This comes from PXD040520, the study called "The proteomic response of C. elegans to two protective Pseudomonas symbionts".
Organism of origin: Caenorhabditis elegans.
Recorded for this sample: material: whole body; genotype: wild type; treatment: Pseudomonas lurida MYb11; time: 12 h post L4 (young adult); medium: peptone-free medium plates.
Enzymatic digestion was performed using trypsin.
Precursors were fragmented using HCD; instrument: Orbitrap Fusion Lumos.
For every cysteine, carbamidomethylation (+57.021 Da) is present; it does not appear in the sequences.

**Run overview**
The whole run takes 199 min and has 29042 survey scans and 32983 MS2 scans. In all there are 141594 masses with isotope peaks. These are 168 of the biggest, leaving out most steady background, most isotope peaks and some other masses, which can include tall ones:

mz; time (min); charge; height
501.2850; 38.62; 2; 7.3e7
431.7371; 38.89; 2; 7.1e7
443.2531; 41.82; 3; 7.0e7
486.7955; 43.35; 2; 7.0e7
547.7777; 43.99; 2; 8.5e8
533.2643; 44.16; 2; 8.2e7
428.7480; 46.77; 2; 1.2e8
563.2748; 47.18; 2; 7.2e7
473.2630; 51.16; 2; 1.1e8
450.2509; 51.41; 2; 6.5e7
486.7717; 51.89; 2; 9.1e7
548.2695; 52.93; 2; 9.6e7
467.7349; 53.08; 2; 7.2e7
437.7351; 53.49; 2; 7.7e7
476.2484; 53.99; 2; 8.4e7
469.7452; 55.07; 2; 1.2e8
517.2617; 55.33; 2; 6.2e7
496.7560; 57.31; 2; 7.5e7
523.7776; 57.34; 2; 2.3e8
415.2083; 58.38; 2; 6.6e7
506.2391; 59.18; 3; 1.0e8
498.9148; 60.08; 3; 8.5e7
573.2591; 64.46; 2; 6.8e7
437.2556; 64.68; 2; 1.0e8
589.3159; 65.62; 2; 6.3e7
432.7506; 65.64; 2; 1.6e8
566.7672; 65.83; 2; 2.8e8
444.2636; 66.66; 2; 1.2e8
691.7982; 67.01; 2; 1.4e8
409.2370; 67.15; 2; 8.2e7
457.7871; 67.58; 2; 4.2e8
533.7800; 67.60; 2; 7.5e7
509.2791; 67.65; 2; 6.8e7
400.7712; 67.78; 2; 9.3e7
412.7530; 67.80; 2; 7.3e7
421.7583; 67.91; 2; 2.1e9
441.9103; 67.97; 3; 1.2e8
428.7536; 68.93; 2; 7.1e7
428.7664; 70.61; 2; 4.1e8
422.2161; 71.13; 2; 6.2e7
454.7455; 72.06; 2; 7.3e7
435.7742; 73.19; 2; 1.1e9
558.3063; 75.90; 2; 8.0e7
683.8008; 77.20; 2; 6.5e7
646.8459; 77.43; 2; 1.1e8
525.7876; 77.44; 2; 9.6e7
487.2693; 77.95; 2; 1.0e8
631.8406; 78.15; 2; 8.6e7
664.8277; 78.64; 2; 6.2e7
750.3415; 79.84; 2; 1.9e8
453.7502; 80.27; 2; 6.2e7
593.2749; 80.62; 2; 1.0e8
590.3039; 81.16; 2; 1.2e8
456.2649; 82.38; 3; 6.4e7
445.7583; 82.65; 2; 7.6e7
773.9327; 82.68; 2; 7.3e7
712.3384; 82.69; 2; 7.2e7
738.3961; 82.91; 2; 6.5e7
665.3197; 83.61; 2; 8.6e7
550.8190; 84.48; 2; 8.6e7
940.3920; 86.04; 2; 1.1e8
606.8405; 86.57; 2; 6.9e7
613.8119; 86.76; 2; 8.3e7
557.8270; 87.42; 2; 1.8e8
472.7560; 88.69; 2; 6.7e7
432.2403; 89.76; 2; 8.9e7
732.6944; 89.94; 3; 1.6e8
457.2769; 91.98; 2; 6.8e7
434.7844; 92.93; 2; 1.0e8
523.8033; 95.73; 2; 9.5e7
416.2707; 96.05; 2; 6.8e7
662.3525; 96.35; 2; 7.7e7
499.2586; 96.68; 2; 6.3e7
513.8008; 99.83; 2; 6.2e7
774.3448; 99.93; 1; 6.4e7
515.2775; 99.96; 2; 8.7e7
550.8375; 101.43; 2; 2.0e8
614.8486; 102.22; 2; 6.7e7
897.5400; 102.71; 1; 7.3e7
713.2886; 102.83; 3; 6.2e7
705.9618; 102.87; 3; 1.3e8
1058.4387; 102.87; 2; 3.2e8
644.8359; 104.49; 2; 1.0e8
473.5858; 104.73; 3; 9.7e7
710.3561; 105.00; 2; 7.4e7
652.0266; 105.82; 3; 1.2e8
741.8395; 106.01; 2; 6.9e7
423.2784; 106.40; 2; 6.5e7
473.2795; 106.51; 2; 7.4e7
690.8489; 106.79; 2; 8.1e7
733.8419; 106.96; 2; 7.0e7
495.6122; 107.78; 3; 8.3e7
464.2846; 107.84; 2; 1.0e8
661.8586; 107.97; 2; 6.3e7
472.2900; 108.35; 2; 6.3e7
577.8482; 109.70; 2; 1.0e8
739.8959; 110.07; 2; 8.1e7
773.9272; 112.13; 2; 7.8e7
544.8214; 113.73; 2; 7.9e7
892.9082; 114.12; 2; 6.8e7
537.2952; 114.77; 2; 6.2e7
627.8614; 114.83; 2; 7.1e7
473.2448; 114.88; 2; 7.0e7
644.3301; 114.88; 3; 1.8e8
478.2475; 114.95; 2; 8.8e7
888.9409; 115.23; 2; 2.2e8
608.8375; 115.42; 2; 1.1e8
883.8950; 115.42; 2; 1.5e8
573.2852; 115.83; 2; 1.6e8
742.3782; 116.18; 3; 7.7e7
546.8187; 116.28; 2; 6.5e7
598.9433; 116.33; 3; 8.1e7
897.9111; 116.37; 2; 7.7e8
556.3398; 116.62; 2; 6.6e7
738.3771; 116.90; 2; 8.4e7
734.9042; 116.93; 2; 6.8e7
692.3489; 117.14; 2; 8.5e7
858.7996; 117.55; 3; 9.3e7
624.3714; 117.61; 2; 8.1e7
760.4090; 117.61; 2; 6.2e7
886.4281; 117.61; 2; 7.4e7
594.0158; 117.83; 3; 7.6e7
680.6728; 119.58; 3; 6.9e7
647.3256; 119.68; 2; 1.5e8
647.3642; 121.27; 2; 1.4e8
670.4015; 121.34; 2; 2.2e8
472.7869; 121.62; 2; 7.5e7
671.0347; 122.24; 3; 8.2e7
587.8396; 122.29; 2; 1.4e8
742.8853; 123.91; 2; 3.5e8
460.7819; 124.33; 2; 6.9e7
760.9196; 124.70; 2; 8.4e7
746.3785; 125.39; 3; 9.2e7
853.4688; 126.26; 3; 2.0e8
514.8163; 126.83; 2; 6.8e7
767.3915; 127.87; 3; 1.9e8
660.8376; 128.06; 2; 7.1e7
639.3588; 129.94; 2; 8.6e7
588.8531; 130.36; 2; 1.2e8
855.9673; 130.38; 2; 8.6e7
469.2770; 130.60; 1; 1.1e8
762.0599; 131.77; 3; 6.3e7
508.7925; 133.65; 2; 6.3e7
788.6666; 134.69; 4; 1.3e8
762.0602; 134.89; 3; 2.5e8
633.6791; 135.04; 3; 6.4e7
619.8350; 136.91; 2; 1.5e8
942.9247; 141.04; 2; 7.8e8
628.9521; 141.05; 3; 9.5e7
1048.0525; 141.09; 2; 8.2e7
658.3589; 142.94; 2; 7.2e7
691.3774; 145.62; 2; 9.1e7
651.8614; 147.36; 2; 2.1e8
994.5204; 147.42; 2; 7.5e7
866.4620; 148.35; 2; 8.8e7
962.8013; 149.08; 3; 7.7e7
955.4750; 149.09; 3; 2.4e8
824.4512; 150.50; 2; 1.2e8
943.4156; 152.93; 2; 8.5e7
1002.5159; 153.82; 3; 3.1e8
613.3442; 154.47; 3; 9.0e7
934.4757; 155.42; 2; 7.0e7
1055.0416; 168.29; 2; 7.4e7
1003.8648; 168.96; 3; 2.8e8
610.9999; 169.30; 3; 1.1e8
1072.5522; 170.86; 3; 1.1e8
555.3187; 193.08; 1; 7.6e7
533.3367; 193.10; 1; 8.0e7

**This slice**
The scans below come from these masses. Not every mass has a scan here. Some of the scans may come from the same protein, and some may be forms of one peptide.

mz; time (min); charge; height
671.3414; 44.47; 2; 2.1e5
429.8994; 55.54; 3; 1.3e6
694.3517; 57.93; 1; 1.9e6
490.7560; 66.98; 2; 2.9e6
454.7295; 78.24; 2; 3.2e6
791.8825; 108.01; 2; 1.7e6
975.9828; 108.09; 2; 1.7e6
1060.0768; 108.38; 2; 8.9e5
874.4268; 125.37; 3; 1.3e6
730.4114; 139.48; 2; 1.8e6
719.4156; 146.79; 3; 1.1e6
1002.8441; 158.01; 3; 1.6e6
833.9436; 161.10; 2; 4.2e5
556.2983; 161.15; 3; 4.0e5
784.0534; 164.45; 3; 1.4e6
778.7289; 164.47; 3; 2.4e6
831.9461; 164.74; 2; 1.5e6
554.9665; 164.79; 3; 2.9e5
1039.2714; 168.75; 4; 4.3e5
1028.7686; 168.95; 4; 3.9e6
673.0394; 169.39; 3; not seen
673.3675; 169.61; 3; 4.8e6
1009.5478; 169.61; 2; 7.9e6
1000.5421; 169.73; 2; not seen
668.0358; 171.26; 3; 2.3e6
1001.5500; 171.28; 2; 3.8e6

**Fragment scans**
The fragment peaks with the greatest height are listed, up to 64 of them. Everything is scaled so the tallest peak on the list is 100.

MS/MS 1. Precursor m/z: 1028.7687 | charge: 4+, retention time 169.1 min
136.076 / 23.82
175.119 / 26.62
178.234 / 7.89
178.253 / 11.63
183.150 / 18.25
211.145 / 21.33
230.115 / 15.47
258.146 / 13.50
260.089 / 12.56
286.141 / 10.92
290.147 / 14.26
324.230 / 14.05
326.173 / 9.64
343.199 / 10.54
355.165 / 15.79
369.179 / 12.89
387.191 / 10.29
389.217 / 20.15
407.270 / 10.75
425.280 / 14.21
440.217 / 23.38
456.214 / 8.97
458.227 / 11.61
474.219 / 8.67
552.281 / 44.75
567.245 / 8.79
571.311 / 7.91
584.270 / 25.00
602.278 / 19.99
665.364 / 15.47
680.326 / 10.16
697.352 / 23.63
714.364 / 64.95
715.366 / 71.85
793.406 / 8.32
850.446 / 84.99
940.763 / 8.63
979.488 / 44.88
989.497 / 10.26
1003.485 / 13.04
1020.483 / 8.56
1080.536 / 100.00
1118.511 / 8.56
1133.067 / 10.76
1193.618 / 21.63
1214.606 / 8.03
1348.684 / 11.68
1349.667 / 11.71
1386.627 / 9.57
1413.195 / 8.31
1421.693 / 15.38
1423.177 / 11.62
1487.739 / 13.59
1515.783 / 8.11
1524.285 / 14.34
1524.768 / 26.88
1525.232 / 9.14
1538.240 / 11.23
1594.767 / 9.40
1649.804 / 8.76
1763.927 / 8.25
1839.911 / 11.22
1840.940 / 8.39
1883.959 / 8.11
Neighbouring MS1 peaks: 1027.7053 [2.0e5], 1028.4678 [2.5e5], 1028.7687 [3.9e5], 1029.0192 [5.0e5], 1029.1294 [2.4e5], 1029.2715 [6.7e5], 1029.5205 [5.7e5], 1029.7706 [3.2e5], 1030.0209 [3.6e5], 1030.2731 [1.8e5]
Candidate: DGSITQIPILTMPNDDITHPIPDLTGYITEGQIYVDR (prob. 0.90)
Protein: V-type proton ATPase subunit B 1 (vha-12, Q19626)
Fragment ions:
m/z 136.076: imm(Y)
m/z 175.119: y1
m/z 183.150: int IP-CO
m/z 211.145: int IP
m/z 230.115: int TQ
m/z 258.146: int GSI
m/z 260.089: b3
m/z 290.147: y2
m/z 324.230: int IPI
m/z 326.173: int IPD
m/z 343.199: int ITQ
m/z 355.165: b4-H2O
m/z 387.191: int DLTG
m/z 389.217: y3
m/z 425.280: int PILT
m/z 456.214: b5-H2O
m/z 474.219: b5
m/z 552.281: y4
m/z 584.270: b6-H2O
m/z 602.278: b6
m/z 665.364: y5
m/z 697.352: b7-H2O
m/z 715.366: b7
m/z 850.446: y7
m/z 979.488: y8
m/z 1080.536: y9
m/z 1193.618: y10
m/z 1413.195: y25-NH3++
m/z 1421.693: y25++
m/z 1839.911: y16

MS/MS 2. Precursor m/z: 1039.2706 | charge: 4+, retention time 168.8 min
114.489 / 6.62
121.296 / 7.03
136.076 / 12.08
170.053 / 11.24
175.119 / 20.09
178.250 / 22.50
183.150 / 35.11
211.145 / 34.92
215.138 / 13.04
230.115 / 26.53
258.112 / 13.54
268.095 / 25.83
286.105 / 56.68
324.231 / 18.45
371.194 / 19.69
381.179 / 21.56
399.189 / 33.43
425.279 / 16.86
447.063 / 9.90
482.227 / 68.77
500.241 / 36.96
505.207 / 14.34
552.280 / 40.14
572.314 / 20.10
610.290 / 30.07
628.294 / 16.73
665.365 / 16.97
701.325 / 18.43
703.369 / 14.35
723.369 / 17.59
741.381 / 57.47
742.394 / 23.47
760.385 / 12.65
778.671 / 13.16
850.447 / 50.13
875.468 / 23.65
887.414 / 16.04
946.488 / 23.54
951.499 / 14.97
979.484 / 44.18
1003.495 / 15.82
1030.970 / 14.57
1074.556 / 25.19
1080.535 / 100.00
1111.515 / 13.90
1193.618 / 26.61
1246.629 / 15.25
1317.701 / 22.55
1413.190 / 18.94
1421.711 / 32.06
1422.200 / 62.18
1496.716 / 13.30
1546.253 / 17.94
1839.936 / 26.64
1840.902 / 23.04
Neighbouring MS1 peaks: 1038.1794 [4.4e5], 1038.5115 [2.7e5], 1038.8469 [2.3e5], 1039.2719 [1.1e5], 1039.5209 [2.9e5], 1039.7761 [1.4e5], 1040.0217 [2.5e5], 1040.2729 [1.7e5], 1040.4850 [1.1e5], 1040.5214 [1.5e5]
Candidate: [Delta:H(2)C(2)]-DGSITQIPILTM[Oxidation]PNDDITHPIPDLTGYITEGQIYVDR (prob. 0.35)
Protein: V-type proton ATPase subunit B 1 (vha-12, Q19626), if the peptide is right
Fragment ions:
m/z 136.076: imm(Y)
m/z 175.119: y1
m/z 183.150: int IP-CO
m/z 211.145: int IP
m/z 215.138: int IT
m/z 230.115: int TQ
m/z 258.112: a3
m/z 268.095: b3-H2O
m/z 286.105: b3
m/z 324.231: int IPI
m/z 371.194: a4
m/z 381.179: b4-H2O
m/z 399.189: b4
m/z 425.279: int PILT
m/z 482.227: b5-H2O
m/z 500.241: b5
m/z 552.280: y4
m/z 572.314: int PILTM[Oxidation]
m/z 610.290: b6-H2O
m/z 628.294: b6
m/z 665.365: y5
m/z 723.369: b7-H2O
m/z 741.381: b7
m/z 850.447: y7
m/z 979.484: y8
m/z 1080.535: y9
m/z 1193.618: y10
m/z 1413.190: y25-NH3++
m/z 1421.711: y25++
m/z 1422.200: y25++ iso1
m/z 1839.936: y16

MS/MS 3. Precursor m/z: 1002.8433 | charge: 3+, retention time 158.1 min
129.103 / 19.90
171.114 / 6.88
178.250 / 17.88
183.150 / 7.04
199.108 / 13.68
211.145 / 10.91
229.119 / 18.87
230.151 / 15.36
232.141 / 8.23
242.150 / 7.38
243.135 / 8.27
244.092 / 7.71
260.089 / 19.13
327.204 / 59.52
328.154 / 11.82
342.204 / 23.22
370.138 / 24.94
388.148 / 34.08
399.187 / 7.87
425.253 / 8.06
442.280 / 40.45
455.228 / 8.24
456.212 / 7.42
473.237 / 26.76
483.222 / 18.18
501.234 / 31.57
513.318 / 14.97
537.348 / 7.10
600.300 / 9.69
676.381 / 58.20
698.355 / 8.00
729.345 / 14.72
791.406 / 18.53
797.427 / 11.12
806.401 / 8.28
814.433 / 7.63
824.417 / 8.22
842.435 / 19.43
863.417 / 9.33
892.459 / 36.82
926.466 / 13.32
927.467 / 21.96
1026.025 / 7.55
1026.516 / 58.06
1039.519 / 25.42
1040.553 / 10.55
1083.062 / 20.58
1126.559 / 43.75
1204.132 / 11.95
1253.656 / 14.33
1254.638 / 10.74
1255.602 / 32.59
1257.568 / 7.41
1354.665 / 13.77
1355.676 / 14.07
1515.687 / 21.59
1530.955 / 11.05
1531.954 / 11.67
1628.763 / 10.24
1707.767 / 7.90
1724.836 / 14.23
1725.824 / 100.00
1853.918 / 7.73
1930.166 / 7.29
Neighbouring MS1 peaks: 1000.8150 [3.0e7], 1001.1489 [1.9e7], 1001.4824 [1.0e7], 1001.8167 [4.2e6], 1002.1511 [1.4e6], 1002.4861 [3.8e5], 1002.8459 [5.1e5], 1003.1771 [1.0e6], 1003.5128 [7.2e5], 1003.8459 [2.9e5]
Candidate: unidentified

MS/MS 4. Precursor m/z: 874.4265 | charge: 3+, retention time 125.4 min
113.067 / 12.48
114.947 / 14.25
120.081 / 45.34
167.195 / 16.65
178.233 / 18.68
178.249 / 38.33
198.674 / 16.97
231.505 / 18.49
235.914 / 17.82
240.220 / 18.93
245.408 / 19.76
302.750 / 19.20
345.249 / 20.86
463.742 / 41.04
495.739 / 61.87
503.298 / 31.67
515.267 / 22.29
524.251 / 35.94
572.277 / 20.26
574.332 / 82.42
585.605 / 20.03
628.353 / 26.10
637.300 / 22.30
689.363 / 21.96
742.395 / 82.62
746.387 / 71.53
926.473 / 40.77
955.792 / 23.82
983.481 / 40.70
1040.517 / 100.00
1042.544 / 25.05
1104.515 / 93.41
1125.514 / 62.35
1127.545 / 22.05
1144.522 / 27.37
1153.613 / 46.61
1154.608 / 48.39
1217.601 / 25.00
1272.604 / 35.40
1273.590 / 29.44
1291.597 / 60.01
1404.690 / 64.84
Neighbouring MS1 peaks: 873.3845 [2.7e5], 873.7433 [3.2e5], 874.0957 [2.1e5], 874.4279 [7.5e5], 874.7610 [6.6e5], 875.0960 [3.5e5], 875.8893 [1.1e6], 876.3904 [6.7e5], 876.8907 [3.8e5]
Candidate: TIYHLNPCGSFIIGGPM[Oxidation]GDAGLTGR with an M+1 precursor (prob. 0.90); alternatively TIYHLNPCGSFIIGGP[Oxidation]MGDAGLTGR with an M+1 precursor (prob. 0.05)
Positional isomers that this scan does not fully resolve.
Protein: Probable S-adenosylmethionine synthase 3 (sams-3, P50305) (or a close relative)
Fragment ions (first sequence):
m/z 120.081: imm(F)
m/z 463.742: y10-CH4SO++
m/z 495.739: y10++
m/z 503.298: y5
m/z 515.267: b4
m/z 524.251: y11++
m/z 572.277: b10++
m/z 574.332: y6
m/z 628.353: b5
m/z 637.300: b11-NH3++
m/z 689.363: y7
m/z 742.395: b6
m/z 746.387: y8
m/z 926.473: y10-CH4SO
m/z 1040.517: y12-CH4SO
m/z 1104.515: y12
m/z 1125.514: b10-H2O
m/z 1217.601: y13
m/z 1272.604: b11-H2O
m/z 1273.590: b11-NH3

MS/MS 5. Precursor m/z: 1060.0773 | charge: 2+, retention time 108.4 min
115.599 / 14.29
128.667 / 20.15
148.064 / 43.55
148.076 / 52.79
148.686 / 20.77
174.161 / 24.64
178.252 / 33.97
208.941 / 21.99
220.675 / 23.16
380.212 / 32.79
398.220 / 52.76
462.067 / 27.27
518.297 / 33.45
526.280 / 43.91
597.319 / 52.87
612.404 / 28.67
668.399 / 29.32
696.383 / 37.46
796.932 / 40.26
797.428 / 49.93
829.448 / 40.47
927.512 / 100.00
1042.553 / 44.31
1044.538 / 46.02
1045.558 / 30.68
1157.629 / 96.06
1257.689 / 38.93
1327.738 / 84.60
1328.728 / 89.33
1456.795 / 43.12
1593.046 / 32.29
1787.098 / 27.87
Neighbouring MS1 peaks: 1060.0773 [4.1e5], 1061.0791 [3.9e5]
Candidate: no reliable match

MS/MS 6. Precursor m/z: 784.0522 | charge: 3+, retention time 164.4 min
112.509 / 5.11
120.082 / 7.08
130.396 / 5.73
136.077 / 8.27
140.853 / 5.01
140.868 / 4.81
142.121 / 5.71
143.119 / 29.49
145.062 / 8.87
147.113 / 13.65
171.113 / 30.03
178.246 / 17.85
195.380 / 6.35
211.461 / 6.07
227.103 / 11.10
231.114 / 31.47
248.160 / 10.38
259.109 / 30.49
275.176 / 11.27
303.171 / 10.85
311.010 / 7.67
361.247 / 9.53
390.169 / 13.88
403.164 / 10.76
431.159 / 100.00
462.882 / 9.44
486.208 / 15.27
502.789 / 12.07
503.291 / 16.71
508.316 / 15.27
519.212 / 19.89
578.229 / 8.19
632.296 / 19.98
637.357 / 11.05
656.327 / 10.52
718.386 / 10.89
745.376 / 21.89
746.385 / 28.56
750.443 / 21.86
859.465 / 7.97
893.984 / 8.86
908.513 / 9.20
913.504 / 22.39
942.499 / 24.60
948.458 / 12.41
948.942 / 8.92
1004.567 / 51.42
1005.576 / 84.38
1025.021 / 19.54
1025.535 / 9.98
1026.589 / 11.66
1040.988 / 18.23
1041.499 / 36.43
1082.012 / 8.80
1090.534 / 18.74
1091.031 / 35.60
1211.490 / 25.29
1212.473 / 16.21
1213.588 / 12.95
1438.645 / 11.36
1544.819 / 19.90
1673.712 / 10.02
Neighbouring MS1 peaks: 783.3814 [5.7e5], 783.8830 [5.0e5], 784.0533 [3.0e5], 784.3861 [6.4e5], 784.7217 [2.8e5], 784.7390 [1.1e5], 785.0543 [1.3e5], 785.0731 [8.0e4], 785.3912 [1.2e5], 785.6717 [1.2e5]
Candidate: AVVGEEALSSDDLLYLEFLTK with a calcium ion in place of two protons (+37.947 Da); the site is not settled (prob. 0.90)
Protein: V-type proton ATPase subunit B 1 (vha-12, Q19626)
Fragment ions:
m/z 120.082: imm(F)
m/z 136.077: imm(Y)
m/z 143.119: a2
m/z 147.113: y1
m/z 171.113: b2
m/z 248.160: y2
m/z 361.247: y3
m/z 503.291: int LEFL
m/z 508.316: y4
m/z 637.357: y5
m/z 656.327: b7
m/z 750.443: y6
m/z 913.504: y7
m/z 1026.589: y8
m/z 1040.988: y18++
m/z 1041.499: y18++ iso1
m/z 1082.012: y19-NH3++
m/z 1090.534: y19++
m/z 1091.031: y19++ iso1
m/z 1211.490: b12

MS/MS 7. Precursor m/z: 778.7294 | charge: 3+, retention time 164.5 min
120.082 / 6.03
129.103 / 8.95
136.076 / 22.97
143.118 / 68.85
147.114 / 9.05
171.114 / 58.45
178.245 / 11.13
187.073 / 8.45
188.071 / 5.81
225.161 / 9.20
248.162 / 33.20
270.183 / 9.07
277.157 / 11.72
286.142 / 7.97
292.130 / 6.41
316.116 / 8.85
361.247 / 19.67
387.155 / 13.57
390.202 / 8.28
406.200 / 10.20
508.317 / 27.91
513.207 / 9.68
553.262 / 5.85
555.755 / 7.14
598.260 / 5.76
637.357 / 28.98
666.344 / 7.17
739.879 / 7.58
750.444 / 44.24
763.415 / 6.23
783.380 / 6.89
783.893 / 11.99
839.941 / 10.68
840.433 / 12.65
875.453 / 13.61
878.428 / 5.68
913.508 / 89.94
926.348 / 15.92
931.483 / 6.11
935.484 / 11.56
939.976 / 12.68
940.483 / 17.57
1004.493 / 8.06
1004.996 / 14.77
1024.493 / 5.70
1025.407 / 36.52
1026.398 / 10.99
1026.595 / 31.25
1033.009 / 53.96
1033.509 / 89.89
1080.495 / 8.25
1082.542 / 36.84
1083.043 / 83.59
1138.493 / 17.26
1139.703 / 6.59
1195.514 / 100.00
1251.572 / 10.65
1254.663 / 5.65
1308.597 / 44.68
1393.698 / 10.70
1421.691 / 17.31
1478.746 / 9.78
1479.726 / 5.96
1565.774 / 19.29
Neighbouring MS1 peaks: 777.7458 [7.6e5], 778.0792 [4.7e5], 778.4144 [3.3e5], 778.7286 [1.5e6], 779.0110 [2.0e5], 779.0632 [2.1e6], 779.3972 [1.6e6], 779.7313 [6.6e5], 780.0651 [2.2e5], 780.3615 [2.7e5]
Against scan 6, the neutral mass is about 15.97 Da lighter. Shared peaks include scan 6's y1, y2, y3, y4, y5, y6, y7 and y8. Moved by the same mass, divided by the ion's charge: that scan's b12 to 1195.514, y18++ to 1033.009, y19++ to 1082.542.
Candidate: AVVGEEALSSDDLLYLEFLTK with a sodium ion in place of a proton (+21.982 Da); the site is not settled (prob. 0.90)
Protein: V-type proton ATPase subunit B 1 (vha-12, Q19626)
Fragment ions:
m/z 120.082: imm(F)
m/z 129.103: y1-H2O
m/z 136.076: imm(Y)
m/z 143.118: a2
m/z 147.114: y1
m/z 171.114: b2
m/z 187.073: int GE
m/z 248.162: y2
m/z 270.183: b3
m/z 277.157: int LY
m/z 286.142: int VGE
m/z 316.116: int GEE
m/z 361.247: y3
m/z 387.155: int GEEA
m/z 390.202: int LEF
m/z 406.200: int YLE
m/z 508.317: y4
m/z 637.357: y5
m/z 739.879: y12++
m/z 750.444: y6
m/z 839.941: y14++
m/z 875.453: y15++
m/z 913.508: y7
m/z 939.976: y16++
m/z 940.483: y16++ iso1
m/z 1004.493: y17++
m/z 1004.996: y17++ iso1
m/z 1024.493: y18-NH3++
m/z 1026.595: y8
m/z 1033.009: y18++
m/z 1033.509: y18++ iso1
m/z 1080.495: b11
m/z 1082.542: y19++
m/z 1083.043: y19++ iso1
m/z 1195.514: b12
m/z 1308.597: b13
m/z 1393.698: a14
m/z 1421.691: b14
m/z 1478.746: y12
m/z 1565.774: y13

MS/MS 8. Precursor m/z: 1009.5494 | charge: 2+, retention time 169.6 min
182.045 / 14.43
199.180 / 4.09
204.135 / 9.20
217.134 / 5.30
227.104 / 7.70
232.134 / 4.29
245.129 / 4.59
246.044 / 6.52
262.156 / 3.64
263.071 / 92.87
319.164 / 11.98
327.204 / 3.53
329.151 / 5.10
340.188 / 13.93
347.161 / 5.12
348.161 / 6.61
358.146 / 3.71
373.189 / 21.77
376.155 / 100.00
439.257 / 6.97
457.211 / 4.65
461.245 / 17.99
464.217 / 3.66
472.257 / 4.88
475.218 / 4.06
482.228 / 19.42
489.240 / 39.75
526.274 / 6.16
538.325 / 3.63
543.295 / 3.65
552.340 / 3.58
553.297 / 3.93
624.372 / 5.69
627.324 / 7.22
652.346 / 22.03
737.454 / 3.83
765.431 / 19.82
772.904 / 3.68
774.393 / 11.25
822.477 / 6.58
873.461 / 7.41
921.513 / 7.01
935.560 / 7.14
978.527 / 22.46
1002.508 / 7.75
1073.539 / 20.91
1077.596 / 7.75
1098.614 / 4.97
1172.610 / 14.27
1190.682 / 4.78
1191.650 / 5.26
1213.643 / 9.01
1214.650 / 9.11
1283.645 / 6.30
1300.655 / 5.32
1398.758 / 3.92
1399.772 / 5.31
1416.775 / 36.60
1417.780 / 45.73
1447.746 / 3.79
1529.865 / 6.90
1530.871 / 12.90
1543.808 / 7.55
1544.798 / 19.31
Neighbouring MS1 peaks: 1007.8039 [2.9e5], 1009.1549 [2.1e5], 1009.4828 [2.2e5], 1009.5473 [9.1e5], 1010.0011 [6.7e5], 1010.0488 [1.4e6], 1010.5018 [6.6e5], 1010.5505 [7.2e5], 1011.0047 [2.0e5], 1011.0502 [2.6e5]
Candidate: DM[Oxidation]IILPELVGGVIGIYN[Deamidated]GK (prob. 0.99)
Protein: Small ribosomal subunit protein uS19 (rps-15, Q9XVP0)
Fragment ions:
m/z 204.135: y2
m/z 227.104: int PE
m/z 263.071: b2
m/z 319.164: y3
m/z 327.204: int LVGG
m/z 340.188: int LPE
m/z 348.161: a3
m/z 358.146: b3-H2O
m/z 376.155: b3
m/z 439.257: int PELV
m/z 461.245: a4
m/z 464.217: y4-H2O
m/z 482.228: y4
m/z 489.240: b4
m/z 538.325: b5-CH4SO
m/z 553.297: int PELVGG
m/z 765.431: y15++
m/z 921.513: y9
m/z 978.527: y10
m/z 1077.596: y11
m/z 1190.682: y12
m/z 1398.758: y14-H2O
m/z 1399.772: y14-H2O iso1
m/z 1416.775: y14
m/z 1417.780: y14 iso1
m/z 1529.865: y15

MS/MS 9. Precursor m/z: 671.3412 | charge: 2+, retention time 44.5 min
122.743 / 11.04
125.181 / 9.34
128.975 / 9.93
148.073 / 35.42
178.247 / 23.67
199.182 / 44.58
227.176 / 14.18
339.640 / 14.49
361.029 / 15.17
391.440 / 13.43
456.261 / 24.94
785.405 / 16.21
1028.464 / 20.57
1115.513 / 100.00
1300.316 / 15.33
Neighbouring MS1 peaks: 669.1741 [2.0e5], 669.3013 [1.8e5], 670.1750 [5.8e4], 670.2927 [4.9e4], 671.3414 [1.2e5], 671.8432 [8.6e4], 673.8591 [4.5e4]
Candidate: LISDQNQSPSPR (prob. 0.90)
Protein: RRM domain-containing protein (CELE_H05C05.1, H2L0A8)
Fragment ions:
m/z 199.182: a2
m/z 227.176: b2
m/z 456.261: y4
m/z 785.405: y7
m/z 1028.464: y9
m/z 1115.513: y10

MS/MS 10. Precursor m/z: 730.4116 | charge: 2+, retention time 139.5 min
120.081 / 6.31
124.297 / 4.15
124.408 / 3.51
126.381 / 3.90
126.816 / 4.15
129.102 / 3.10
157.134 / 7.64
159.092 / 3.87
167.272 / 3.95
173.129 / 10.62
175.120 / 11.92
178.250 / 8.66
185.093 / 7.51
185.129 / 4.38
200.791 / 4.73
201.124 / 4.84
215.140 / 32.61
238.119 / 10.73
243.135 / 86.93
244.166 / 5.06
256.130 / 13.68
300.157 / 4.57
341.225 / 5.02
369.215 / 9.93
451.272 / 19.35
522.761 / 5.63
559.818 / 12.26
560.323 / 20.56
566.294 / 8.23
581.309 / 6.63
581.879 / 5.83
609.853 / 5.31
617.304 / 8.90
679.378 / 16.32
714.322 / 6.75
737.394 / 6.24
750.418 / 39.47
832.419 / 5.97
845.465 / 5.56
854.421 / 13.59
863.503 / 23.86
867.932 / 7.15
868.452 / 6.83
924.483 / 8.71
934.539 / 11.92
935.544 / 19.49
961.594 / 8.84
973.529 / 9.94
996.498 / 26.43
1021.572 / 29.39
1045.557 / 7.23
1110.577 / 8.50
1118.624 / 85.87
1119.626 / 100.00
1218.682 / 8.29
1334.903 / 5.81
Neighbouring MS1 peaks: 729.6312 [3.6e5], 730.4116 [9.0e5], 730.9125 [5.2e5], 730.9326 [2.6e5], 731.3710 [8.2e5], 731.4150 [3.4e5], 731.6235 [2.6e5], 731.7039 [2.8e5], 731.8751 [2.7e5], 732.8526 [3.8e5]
Candidate: LEVPSALAIDYIR (prob. 0.99)
Protein: Yolk receptor RME-2 (Q9U4E4)
Fragment ions:
m/z 157.134: int AL-CO
m/z 175.120: y1
m/z 185.093: int PS
m/z 185.129: int AL
m/z 215.140: a2
m/z 238.119: int PSA-H2O
m/z 243.135: b2
m/z 256.130: int PSA
m/z 300.157: int AID
m/z 369.215: int PSAL
m/z 451.272: y3
m/z 559.818: y10++
m/z 566.294: y4
m/z 679.378: y5
m/z 750.418: y6
m/z 863.503: y7
m/z 934.539: y8
m/z 1021.572: y9
m/z 1118.624: y10
m/z 1119.626: y10 iso1

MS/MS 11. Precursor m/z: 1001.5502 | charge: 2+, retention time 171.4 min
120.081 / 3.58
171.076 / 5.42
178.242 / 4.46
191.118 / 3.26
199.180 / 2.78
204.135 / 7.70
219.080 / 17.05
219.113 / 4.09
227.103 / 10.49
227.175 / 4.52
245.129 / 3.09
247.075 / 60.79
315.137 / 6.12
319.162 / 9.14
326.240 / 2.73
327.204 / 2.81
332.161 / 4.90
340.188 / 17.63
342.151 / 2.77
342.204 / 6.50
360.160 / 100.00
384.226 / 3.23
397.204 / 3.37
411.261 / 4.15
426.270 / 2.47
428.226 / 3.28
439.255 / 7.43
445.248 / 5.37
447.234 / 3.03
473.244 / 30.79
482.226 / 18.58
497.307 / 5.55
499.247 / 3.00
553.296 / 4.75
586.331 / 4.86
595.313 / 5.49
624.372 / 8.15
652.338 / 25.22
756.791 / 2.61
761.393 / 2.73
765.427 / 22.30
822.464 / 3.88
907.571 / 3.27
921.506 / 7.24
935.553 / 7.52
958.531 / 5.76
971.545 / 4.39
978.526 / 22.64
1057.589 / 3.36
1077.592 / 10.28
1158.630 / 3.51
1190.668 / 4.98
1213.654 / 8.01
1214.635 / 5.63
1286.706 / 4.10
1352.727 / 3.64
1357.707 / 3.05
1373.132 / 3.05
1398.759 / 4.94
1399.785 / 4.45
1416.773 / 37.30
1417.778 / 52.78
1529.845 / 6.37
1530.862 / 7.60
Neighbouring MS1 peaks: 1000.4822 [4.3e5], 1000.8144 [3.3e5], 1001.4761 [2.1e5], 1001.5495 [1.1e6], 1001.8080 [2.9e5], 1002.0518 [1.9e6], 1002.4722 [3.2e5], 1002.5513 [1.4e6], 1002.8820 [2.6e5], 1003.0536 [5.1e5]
Against scan 8, this peptide measures about 16.00 Da lighter. Shared peaks include scan 8's y3, y4, y9, y10, y11, y12, y14 and y15. Moved by the same mass: scan 8's b2 to 247.075, b3 to 360.160, b4 to 473.244.
Candidate: DMIILPELVGGVIGIYN[Deamidated]GK (prob. 0.99)
Protein: Small ribosomal subunit protein uS19 (rps-15, Q9XVP0)
Fragment ions:
m/z 199.180: int II-CO
m/z 204.135: y2
m/z 219.080: a2
m/z 227.103: int PE
m/z 227.175: int II
m/z 247.075: b2
m/z 319.162: y3
m/z 327.204: int LVGG
m/z 332.161: a3
m/z 340.188: int LPE
m/z 342.151: b3-H2O
m/z 342.204: int ELV
m/z 360.160: b3
m/z 439.255: int PELV
m/z 445.248: a4
m/z 473.244: b4
m/z 482.226: y4
m/z 553.296: int PELVGG
m/z 586.331: b5
m/z 595.313: y5
m/z 652.338: y6
m/z 765.427: y7
m/z 921.506: y9
m/z 978.526: y10
m/z 1077.592: y11
m/z 1190.668: y12
m/z 1398.759: y14-H2O
m/z 1416.773: y14
m/z 1417.778: y14 iso1
m/z 1529.845: y15

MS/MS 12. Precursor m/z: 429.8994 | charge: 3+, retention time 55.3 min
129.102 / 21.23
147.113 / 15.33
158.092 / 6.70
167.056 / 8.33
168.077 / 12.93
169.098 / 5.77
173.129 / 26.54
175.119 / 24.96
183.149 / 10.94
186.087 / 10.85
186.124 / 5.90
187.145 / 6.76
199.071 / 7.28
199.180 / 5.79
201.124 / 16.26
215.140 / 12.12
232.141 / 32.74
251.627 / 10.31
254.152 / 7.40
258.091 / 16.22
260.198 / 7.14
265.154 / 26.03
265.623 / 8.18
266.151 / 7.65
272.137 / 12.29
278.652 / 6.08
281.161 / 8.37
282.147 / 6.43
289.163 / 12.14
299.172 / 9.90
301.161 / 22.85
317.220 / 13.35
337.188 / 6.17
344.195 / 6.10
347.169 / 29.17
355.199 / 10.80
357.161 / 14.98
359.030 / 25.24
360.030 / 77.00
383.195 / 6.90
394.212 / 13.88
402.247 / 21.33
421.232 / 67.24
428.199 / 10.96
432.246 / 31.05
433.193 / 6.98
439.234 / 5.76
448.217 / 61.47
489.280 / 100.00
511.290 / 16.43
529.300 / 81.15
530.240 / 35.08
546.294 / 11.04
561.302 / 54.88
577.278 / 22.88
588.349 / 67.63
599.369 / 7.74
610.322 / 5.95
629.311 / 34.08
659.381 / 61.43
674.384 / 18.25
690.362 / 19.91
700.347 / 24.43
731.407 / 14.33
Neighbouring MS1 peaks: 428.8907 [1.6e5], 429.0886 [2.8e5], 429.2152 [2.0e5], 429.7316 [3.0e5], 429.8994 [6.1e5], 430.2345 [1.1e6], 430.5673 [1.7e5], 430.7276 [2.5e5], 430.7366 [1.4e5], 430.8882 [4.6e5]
Candidate: SGKPCVAVSLNR (prob. 0.99)
Protein: Probable sodium/potassium-transporting ATPase subunit beta-3 (nkb-3, Q9XUY5)
Fragment ions:
m/z 158.092: y1-NH3
m/z 175.119: y1
m/z 265.623: b5++
m/z 272.137: y2-NH3
m/z 289.163: y2
m/z 357.161: int PCV
m/z 402.247: y3
m/z 428.199: int PCVA
m/z 489.280: y4
m/z 530.240: b5
m/z 588.349: y5
m/z 629.311: b6
m/z 659.381: y6
m/z 700.347: b7

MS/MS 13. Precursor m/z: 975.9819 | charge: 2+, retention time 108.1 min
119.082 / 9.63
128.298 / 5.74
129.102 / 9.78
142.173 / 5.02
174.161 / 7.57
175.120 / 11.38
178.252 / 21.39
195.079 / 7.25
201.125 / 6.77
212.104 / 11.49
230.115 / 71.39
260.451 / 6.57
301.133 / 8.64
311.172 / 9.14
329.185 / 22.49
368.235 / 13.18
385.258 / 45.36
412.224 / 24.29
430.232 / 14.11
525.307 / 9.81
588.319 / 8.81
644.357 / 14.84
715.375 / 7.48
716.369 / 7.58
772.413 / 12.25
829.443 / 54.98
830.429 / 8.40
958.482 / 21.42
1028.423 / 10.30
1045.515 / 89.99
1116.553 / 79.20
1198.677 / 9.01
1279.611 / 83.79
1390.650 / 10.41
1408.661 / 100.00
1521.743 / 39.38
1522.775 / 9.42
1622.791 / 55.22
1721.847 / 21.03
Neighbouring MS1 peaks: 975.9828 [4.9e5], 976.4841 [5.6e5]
Candidate: TQVTIEYASEGGACVPLR (prob. 0.99)
Protein: Probable S-adenosylmethionine synthase 3 (sams-3, P50305) (or a close relative)
Fragment ions:
m/z 175.120: y1
m/z 201.125: int VT
m/z 212.104: b2-H2O
m/z 230.115: b2
m/z 311.172: b3-H2O
m/z 329.185: b3
m/z 368.235: y3-NH3
m/z 385.258: y3
m/z 412.224: b4-H2O
m/z 430.232: b4
m/z 525.307: b5-H2O
m/z 644.357: y5
m/z 772.413: y7
m/z 829.443: y8
m/z 958.482: y9
m/z 1045.515: y10
m/z 1116.553: y11
m/z 1279.611: y12
m/z 1390.650: y13-H2O
m/z 1408.661: y13
m/z 1521.743: y14
m/z 1622.791: y15
m/z 1721.847: y16

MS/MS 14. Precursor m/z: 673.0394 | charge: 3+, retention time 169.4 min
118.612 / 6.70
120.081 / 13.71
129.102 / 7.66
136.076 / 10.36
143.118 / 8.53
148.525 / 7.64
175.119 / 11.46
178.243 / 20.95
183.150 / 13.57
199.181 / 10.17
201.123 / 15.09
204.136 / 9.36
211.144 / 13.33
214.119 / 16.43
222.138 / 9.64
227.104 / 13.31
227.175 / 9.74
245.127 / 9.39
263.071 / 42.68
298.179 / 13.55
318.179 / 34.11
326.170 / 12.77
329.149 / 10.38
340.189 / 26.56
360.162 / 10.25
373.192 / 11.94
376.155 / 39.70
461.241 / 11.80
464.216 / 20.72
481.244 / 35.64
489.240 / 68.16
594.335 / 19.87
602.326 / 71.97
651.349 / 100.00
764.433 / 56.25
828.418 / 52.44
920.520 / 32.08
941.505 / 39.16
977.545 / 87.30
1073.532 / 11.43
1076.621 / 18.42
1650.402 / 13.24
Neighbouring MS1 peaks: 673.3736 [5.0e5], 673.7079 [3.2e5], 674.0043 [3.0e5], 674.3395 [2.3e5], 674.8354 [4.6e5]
Relative to scan 8, the neutral mass is about 0.99 Da lighter. Recurring here: scan 8's b2, b3, b4 and y2. Moved by the same mass: scan 8's y3 to 318.179, y4 to 481.244, y9 to 920.520, y10 to 977.545, y11 to 1076.621.
Candidate: DM[Oxidation]IILPELVGGVIGIYNGK (prob. 0.99)
Protein: Small ribosomal subunit protein uS19 (rps-15, Q9XVP0)
Fragment ions:
m/z 129.102: y1-H2O
m/z 136.076: imm(Y)
m/z 183.150: int LP-CO
m/z 199.181: int II-CO
m/z 204.136: y2
m/z 211.144: int LP
m/z 214.119: int VGG
m/z 227.104: int PE
m/z 227.175: int II
m/z 263.071: b2
m/z 318.179: y3
m/z 340.189: int LPE
m/z 376.155: b3
m/z 464.216: y4-NH3
m/z 481.244: y4
m/z 489.240: b4
m/z 594.335: y5
m/z 602.326: b5
m/z 651.349: y6
m/z 764.433: y7
m/z 828.418: b7
m/z 920.520: y9
m/z 941.505: b8
m/z 977.545: y10
m/z 1076.621: y11

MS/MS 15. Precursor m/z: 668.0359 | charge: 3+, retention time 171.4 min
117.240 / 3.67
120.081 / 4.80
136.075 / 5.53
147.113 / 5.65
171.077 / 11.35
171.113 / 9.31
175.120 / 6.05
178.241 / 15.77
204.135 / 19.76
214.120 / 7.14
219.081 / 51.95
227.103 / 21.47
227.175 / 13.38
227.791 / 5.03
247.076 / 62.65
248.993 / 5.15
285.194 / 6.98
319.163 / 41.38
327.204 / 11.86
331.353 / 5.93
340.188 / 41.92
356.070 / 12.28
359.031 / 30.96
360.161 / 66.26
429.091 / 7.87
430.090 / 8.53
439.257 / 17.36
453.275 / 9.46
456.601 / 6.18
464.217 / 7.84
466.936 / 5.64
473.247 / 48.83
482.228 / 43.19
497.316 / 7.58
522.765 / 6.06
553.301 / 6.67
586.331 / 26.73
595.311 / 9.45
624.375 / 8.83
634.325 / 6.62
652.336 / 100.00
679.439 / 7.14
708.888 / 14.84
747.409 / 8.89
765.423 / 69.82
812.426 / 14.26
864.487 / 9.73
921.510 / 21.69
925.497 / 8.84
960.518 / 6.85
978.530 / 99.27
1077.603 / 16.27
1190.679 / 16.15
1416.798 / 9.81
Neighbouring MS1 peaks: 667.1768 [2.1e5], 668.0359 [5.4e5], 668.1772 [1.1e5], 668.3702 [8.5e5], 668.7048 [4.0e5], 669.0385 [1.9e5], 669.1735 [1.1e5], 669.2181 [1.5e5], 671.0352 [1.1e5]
The same neutral mass as scan 11, at another charge and at about the same time. Recurring here: scan 11's y4, y5, y6, y7, y9, y10, y11 and y12.
Candidate: DMIILPELVGGVIGIYN[Deamidated]GK (prob. 0.99)
Protein: Small ribosomal subunit protein uS19 (rps-15, Q9XVP0)
Fragment ions:
m/z 136.075: imm(Y)
m/z 147.113: y1
m/z 171.113: int IG
m/z 204.135: y2
m/z 214.120: int VGG
m/z 219.081: a2
m/z 227.103: int PE
m/z 227.175: int II
m/z 247.076: b2
m/z 319.163: y3
m/z 327.204: int LVGG
m/z 340.188: int LPE
m/z 360.161: b3
m/z 439.257: int PELV
m/z 453.275: int ILPE
m/z 464.217: y4-H2O
m/z 473.247: b4
m/z 482.228: y4
m/z 553.301: int PELVGG
m/z 586.331: b5
m/z 595.311: y5
m/z 652.336: y6
m/z 708.888: y14++
m/z 765.423: y7
m/z 812.426: b7
m/z 864.487: y8
m/z 921.510: y9
m/z 978.530: y10
m/z 1077.603: y11
m/z 1190.679: y12

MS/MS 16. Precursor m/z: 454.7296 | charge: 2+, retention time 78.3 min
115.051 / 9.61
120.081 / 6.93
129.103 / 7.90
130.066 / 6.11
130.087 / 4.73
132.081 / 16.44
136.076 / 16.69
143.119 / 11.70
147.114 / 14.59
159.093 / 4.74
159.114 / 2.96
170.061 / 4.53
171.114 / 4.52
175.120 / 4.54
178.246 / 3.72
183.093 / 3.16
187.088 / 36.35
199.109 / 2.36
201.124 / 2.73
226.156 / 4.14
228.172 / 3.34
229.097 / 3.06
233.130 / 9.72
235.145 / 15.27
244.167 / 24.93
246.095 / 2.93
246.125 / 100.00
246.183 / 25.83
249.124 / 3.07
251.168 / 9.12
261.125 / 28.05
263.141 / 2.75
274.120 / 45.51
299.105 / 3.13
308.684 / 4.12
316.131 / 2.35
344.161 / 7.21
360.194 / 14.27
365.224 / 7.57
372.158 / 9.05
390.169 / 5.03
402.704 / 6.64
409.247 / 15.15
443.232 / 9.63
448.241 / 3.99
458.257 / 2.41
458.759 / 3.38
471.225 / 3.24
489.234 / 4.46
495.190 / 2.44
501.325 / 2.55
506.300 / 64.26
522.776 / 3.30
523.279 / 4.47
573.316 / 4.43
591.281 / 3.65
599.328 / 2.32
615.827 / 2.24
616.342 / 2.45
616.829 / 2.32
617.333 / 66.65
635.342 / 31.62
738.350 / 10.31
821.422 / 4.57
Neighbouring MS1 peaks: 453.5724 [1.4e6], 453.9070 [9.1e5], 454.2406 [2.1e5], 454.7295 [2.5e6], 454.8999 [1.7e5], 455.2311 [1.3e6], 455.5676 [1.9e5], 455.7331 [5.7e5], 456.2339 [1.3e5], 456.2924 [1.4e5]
Candidate: SWEPYVK (prob. 0.99)
Protein: Probable sodium/potassium-transporting ATPase subunit beta-3 (nkb-3, Q9XUY5)
Fragment ions:
m/z 129.103: y1-H2O
m/z 130.087: y1-NH3
m/z 136.076: imm(Y)
m/z 147.114: y1
m/z 159.093: imm(W)
m/z 228.172: y2-H2O
m/z 233.130: int PY-CO
m/z 235.145: int YV-CO
m/z 246.125: a2
m/z 246.183: y2
m/z 261.125: int PY
m/z 263.141: int YV
m/z 274.120: b2
m/z 316.131: int WE
m/z 360.194: int PYV
m/z 372.158: int EPY-H2O
m/z 390.169: int EPY
m/z 402.704: y6-NH3++
m/z 409.247: y3
m/z 489.234: int EPYV
m/z 506.300: y4
m/z 617.333: y5-H2O
m/z 635.342: y5
m/z 821.422: y6

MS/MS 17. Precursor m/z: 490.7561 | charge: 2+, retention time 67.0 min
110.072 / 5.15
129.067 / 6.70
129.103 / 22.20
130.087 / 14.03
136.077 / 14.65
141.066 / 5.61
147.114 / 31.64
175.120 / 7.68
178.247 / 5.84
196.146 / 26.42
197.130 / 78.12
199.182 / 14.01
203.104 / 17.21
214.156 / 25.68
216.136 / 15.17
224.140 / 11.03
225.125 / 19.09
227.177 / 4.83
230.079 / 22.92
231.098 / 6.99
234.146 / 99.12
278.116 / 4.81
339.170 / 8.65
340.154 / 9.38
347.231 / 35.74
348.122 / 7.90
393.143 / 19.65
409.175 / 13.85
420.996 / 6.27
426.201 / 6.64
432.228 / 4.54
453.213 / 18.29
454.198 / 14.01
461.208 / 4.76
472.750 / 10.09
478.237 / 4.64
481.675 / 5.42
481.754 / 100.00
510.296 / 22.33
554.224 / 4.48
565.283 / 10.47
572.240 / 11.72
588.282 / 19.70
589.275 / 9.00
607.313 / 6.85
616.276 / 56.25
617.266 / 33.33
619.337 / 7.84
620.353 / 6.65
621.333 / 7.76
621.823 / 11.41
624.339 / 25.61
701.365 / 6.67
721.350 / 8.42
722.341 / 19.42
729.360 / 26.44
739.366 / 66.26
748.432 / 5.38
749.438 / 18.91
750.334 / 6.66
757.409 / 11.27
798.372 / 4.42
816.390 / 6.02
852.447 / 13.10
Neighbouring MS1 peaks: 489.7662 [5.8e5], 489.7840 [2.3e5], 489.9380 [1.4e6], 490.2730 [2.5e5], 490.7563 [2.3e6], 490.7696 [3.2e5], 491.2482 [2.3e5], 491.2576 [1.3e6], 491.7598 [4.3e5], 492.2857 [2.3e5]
Candidate: QLDNYLSK (prob. 0.99)
Protein: Probable sodium/potassium-transporting ATPase subunit beta-3 (nkb-3, Q9XUY5)
Fragment ions:
m/z 129.103: y1-H2O
m/z 130.087: y1-NH3
m/z 136.077: imm(Y)
m/z 147.114: y1
m/z 214.156: a2
m/z 216.136: y2-H2O
m/z 224.140: b2-H2O
m/z 225.125: b2-NH3
m/z 230.079: int DN
m/z 234.146: y2
m/z 278.116: int NY
m/z 339.170: b3-H2O
m/z 340.154: b3-NH3
m/z 347.231: y3
m/z 393.143: int DNY
m/z 453.213: b4-H2O
m/z 454.198: b4-NH3
m/z 481.754: prec-H2O++
m/z 510.296: y4
m/z 607.313: y5-NH3
m/z 616.276: b5-H2O
m/z 617.266: b5-NH3
m/z 624.339: y5
m/z 721.350: y6-H2O
m/z 722.341: y6-NH3
m/z 729.360: b6-H2O
m/z 739.366: y6
m/z 816.390: b7-H2O
m/z 852.447: y7

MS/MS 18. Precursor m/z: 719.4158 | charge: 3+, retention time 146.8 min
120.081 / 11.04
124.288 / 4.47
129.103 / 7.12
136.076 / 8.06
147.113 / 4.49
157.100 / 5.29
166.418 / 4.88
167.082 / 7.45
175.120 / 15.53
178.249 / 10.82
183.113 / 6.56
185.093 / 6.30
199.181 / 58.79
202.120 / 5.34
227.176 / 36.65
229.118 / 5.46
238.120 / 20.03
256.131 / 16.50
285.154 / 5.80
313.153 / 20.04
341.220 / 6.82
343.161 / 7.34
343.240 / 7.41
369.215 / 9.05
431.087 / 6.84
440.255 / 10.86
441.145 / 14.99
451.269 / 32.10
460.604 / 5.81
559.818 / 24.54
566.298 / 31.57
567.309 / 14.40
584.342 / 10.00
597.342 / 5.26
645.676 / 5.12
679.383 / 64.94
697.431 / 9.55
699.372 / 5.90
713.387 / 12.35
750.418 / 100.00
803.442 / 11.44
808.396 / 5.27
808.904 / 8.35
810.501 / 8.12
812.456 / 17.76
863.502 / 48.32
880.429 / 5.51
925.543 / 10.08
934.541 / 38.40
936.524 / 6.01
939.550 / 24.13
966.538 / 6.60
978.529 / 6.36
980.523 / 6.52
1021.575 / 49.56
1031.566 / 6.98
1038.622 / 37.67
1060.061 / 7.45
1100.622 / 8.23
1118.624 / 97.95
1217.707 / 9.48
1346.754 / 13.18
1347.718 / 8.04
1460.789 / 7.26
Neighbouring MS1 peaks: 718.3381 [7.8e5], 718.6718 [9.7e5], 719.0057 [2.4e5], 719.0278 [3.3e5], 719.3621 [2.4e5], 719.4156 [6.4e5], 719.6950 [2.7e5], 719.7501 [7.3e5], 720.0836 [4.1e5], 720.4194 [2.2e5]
Relative to scan 10, the neutral mass is about 696.42 Da heavier. Recurring here: that scan's y4, y5, y6, y7, y8, y9, y10 and y10++. Shifted by that mass: that scan's b2 to 939.550 (b8 here).
Candidate: ILLDNKLEVPSALAIDYIR (prob. 0.99)
Protein: Yolk receptor RME-2 (Q9U4E4)
Fragment ions:
m/z 136.076: imm(Y)
m/z 157.100: int PS-CO
m/z 167.082: int PS-H2O
m/z 175.120: y1
m/z 185.093: int PS
m/z 199.181: a2
m/z 227.176: b2
m/z 229.118: int LD
m/z 238.120: int PSA-H2O
m/z 256.131: int PSA
m/z 343.161: int LDN
m/z 369.215: int PSAL
m/z 440.255: int PSALA
m/z 451.269: y3
m/z 559.818: y10++
m/z 566.298: y4
m/z 679.383: y5
m/z 697.431: b6
m/z 750.418: y6
m/z 810.501: b7
m/z 863.502: y7
m/z 934.541: y8
m/z 939.550: b8
m/z 1021.575: y9
m/z 1038.622: b9
m/z 1100.622: y10-H2O
m/z 1118.624: y10
m/z 1217.707: y11
m/z 1346.754: y12

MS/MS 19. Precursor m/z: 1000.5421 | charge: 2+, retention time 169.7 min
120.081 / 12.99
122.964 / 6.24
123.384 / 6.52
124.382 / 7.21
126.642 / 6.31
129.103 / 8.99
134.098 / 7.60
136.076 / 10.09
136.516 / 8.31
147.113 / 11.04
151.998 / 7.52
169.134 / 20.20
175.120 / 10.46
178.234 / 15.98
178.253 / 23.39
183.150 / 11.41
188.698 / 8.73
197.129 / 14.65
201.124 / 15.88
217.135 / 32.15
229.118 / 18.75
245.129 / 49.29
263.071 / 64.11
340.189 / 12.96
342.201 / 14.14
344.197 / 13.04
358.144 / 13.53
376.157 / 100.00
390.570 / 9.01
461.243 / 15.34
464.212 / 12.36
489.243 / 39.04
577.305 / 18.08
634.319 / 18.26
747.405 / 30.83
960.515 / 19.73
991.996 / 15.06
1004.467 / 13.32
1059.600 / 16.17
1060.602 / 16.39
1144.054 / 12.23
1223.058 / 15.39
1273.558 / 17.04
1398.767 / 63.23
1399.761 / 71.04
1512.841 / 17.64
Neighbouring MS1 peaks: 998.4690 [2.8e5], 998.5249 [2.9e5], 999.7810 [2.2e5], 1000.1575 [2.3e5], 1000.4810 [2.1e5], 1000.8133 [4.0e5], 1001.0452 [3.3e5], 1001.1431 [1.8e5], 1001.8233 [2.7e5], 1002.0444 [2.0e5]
Relative to scan 14, this peptide measures about 17.03 Da lighter. Shared peaks include scan 14's b2, b3 and b4. Moved by the same mass: scan 14's y4 to 464.212, y5 to 577.305, y6 to 634.319, y7 to 747.405, y10 to 960.515.
Candidate: DM[Oxidation]IILPELVGGVIGIYN[Ammonia-loss]GK (prob. 0.70)
Protein: Small ribosomal subunit protein uS19 (rps-15, Q9XVP0), if the peptide is right
Fragment ions:
m/z 129.103: y1-H2O
m/z 136.076: imm(Y)
m/z 147.113: y1
m/z 263.071: b2
m/z 340.189: int LPE
m/z 342.201: int ELV
m/z 358.144: b3-H2O
m/z 376.157: b3
m/z 461.243: a4
m/z 464.212: y4
m/z 489.243: b4
m/z 577.305: y5
m/z 634.319: y6
m/z 747.405: y7
m/z 960.515: y10
m/z 1059.600: y11
m/z 1060.602: y11 iso1
m/z 1398.767: y14
m/z 1399.761: y14 iso1

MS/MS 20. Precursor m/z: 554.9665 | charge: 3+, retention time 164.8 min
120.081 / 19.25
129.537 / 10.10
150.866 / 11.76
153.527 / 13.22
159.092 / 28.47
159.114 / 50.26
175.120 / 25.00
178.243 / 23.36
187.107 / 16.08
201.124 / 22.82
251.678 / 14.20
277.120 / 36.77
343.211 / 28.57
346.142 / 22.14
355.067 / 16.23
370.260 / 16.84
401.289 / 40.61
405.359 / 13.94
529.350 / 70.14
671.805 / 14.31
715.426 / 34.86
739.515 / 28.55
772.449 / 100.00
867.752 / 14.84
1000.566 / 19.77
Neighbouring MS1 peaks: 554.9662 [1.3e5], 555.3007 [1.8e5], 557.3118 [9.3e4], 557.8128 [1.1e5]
Candidate: SVFESLDIGWQLLR (prob. 0.99)
Protein: V-type proton ATPase subunit B 1 (vha-12, Q19626)
Fragment ions:
m/z 120.081: imm(F)
m/z 159.092: imm(W)
m/z 159.114: a2
m/z 175.120: y1
m/z 187.107: b2
m/z 201.124: int SL
m/z 277.120: int FE
m/z 401.289: y3
m/z 529.350: y4
m/z 715.426: y5
m/z 772.449: y6
m/z 1000.566: y8

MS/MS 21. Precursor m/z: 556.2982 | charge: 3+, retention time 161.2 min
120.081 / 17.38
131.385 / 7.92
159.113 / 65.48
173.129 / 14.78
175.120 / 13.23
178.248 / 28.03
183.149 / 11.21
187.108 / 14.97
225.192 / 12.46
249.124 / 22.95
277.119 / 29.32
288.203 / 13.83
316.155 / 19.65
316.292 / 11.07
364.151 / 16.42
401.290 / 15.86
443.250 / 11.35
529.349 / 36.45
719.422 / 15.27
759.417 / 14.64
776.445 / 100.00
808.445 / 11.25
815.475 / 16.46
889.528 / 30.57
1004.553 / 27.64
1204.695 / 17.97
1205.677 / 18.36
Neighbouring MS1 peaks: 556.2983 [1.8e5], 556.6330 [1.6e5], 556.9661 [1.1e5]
Compared with scan 20, this peptide measures about 4.00 Da heavier. The peaks in common include that scan's b2, y1, y3 and y4. Moved by the same mass: that scan's y5 to 719.422, y6 to 776.445, y8 to 1004.553.
Candidate: SVFESLDIGW[Trp->Kynurenin]QLLR (prob. 0.90)
Protein: V-type proton ATPase subunit B 1 (vha-12, Q19626)
Fragment ions:
m/z 120.081: imm(F)
m/z 159.113: a2
m/z 175.120: y1
m/z 187.108: b2
m/z 249.124: int FE-CO
m/z 277.119: int FE
m/z 288.203: y2
m/z 364.151: int FES
m/z 401.290: y3
m/z 529.349: y4
m/z 719.422: y5
m/z 759.417: y6-NH3
m/z 776.445: y6
m/z 889.528: y7
m/z 1004.553: y8

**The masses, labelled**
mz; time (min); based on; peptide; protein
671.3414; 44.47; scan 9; LISDQNQSPSPR; RRM domain-containing protein (H2L0A8)
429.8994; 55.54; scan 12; SGKPCVAVSLNR; nkb-3
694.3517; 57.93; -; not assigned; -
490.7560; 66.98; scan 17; QLDNYLSK; nkb-3
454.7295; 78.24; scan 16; SWEPYVK; nkb-3
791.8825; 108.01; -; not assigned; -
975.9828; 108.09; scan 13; TQVTIEYASEGGACVPLR; sams-3 (or a close relative)
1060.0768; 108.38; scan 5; not assigned; -
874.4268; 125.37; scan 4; TIYHLNPCGSFIIGGPM[Oxidation]GDAGLTGR with an M+1 precursor (site uncertain); sams-3 (or a close relative)
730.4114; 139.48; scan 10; LEVPSALAIDYIR; Yolk receptor RME-2 (Q9U4E4)
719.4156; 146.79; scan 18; ILLDNKLEVPSALAIDYIR; Yolk receptor RME-2 (Q9U4E4)
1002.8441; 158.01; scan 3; not assigned; -
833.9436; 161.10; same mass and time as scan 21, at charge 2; SVFESLDIGW[Trp->Kynurenin]QLLR; vha-12
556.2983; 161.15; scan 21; SVFESLDIGW[Trp->Kynurenin]QLLR; vha-12
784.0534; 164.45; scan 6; AVVGEEALSSDDLLYLEFLTK, carrying a calcium ion in place of two protons (+37.947 Da) at an undetermined site; vha-12
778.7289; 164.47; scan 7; AVVGEEALSSDDLLYLEFLTK, carrying a sodium ion in place of a proton (+21.982 Da) at an undetermined site; vha-12
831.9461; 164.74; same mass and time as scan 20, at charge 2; SVFESLDIGWQLLR; vha-12
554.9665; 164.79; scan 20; SVFESLDIGWQLLR; vha-12
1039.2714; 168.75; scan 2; [Delta:H(2)C(2)]-DGSITQIPILTM[Oxidation]PNDDITHPIPDLTGYITEGQIYVDR (only a guess); vha-12, if the peptide is right
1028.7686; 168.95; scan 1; DGSITQIPILTMPNDDITHPIPDLTGYITEGQIYVDR; vha-12
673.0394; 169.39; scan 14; DM[Oxidation]IILPELVGGVIGIYNGK; rps-15
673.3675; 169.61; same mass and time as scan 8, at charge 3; DM[Oxidation]IILPELVGGVIGIYN[Deamidated]GK; rps-15
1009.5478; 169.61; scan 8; DM[Oxidation]IILPELVGGVIGIYN[Deamidated]GK; rps-15
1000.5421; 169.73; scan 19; DM[Oxidation]IILPELVGGVIGIYN[Ammonia-loss]GK (uncertain); rps-15, if the peptide is right
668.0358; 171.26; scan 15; DMIILPELVGGVIGIYN[Deamidated]GK; rps-15
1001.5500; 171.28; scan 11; DMIILPELVGGVIGIYN[Deamidated]GK; rps-15

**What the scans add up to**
- Scans 1, 6, 7, 20 and 21: 3 peptides of V-type proton ATPase subunit B 1 (vha-12, Q19626). These scans cover residues 325-361, 417-437 and 452-465 of its 491 residues. Scan 2 may belong here too.
- Scans 4 and 13: 2 peptides of Probable S-adenosylmethionine synthase 3 (sams-3, P50305). These scans cover residues 170-187 and 228-252 of its 404 residues. Each could also come from a close relative.
- Scans 10 and 18: 2 peptides of Yolk receptor RME-2 (Q9U4E4). These scans cover residues 553-571 of its 925 residues.
- Scans 12, 16 and 17: 3 peptides of Probable sodium/potassium-transporting ATPase subunit beta-3 (nkb-3, Q9XUY5). These scans cover residues 119-133 and 183-194 of its 317 residues.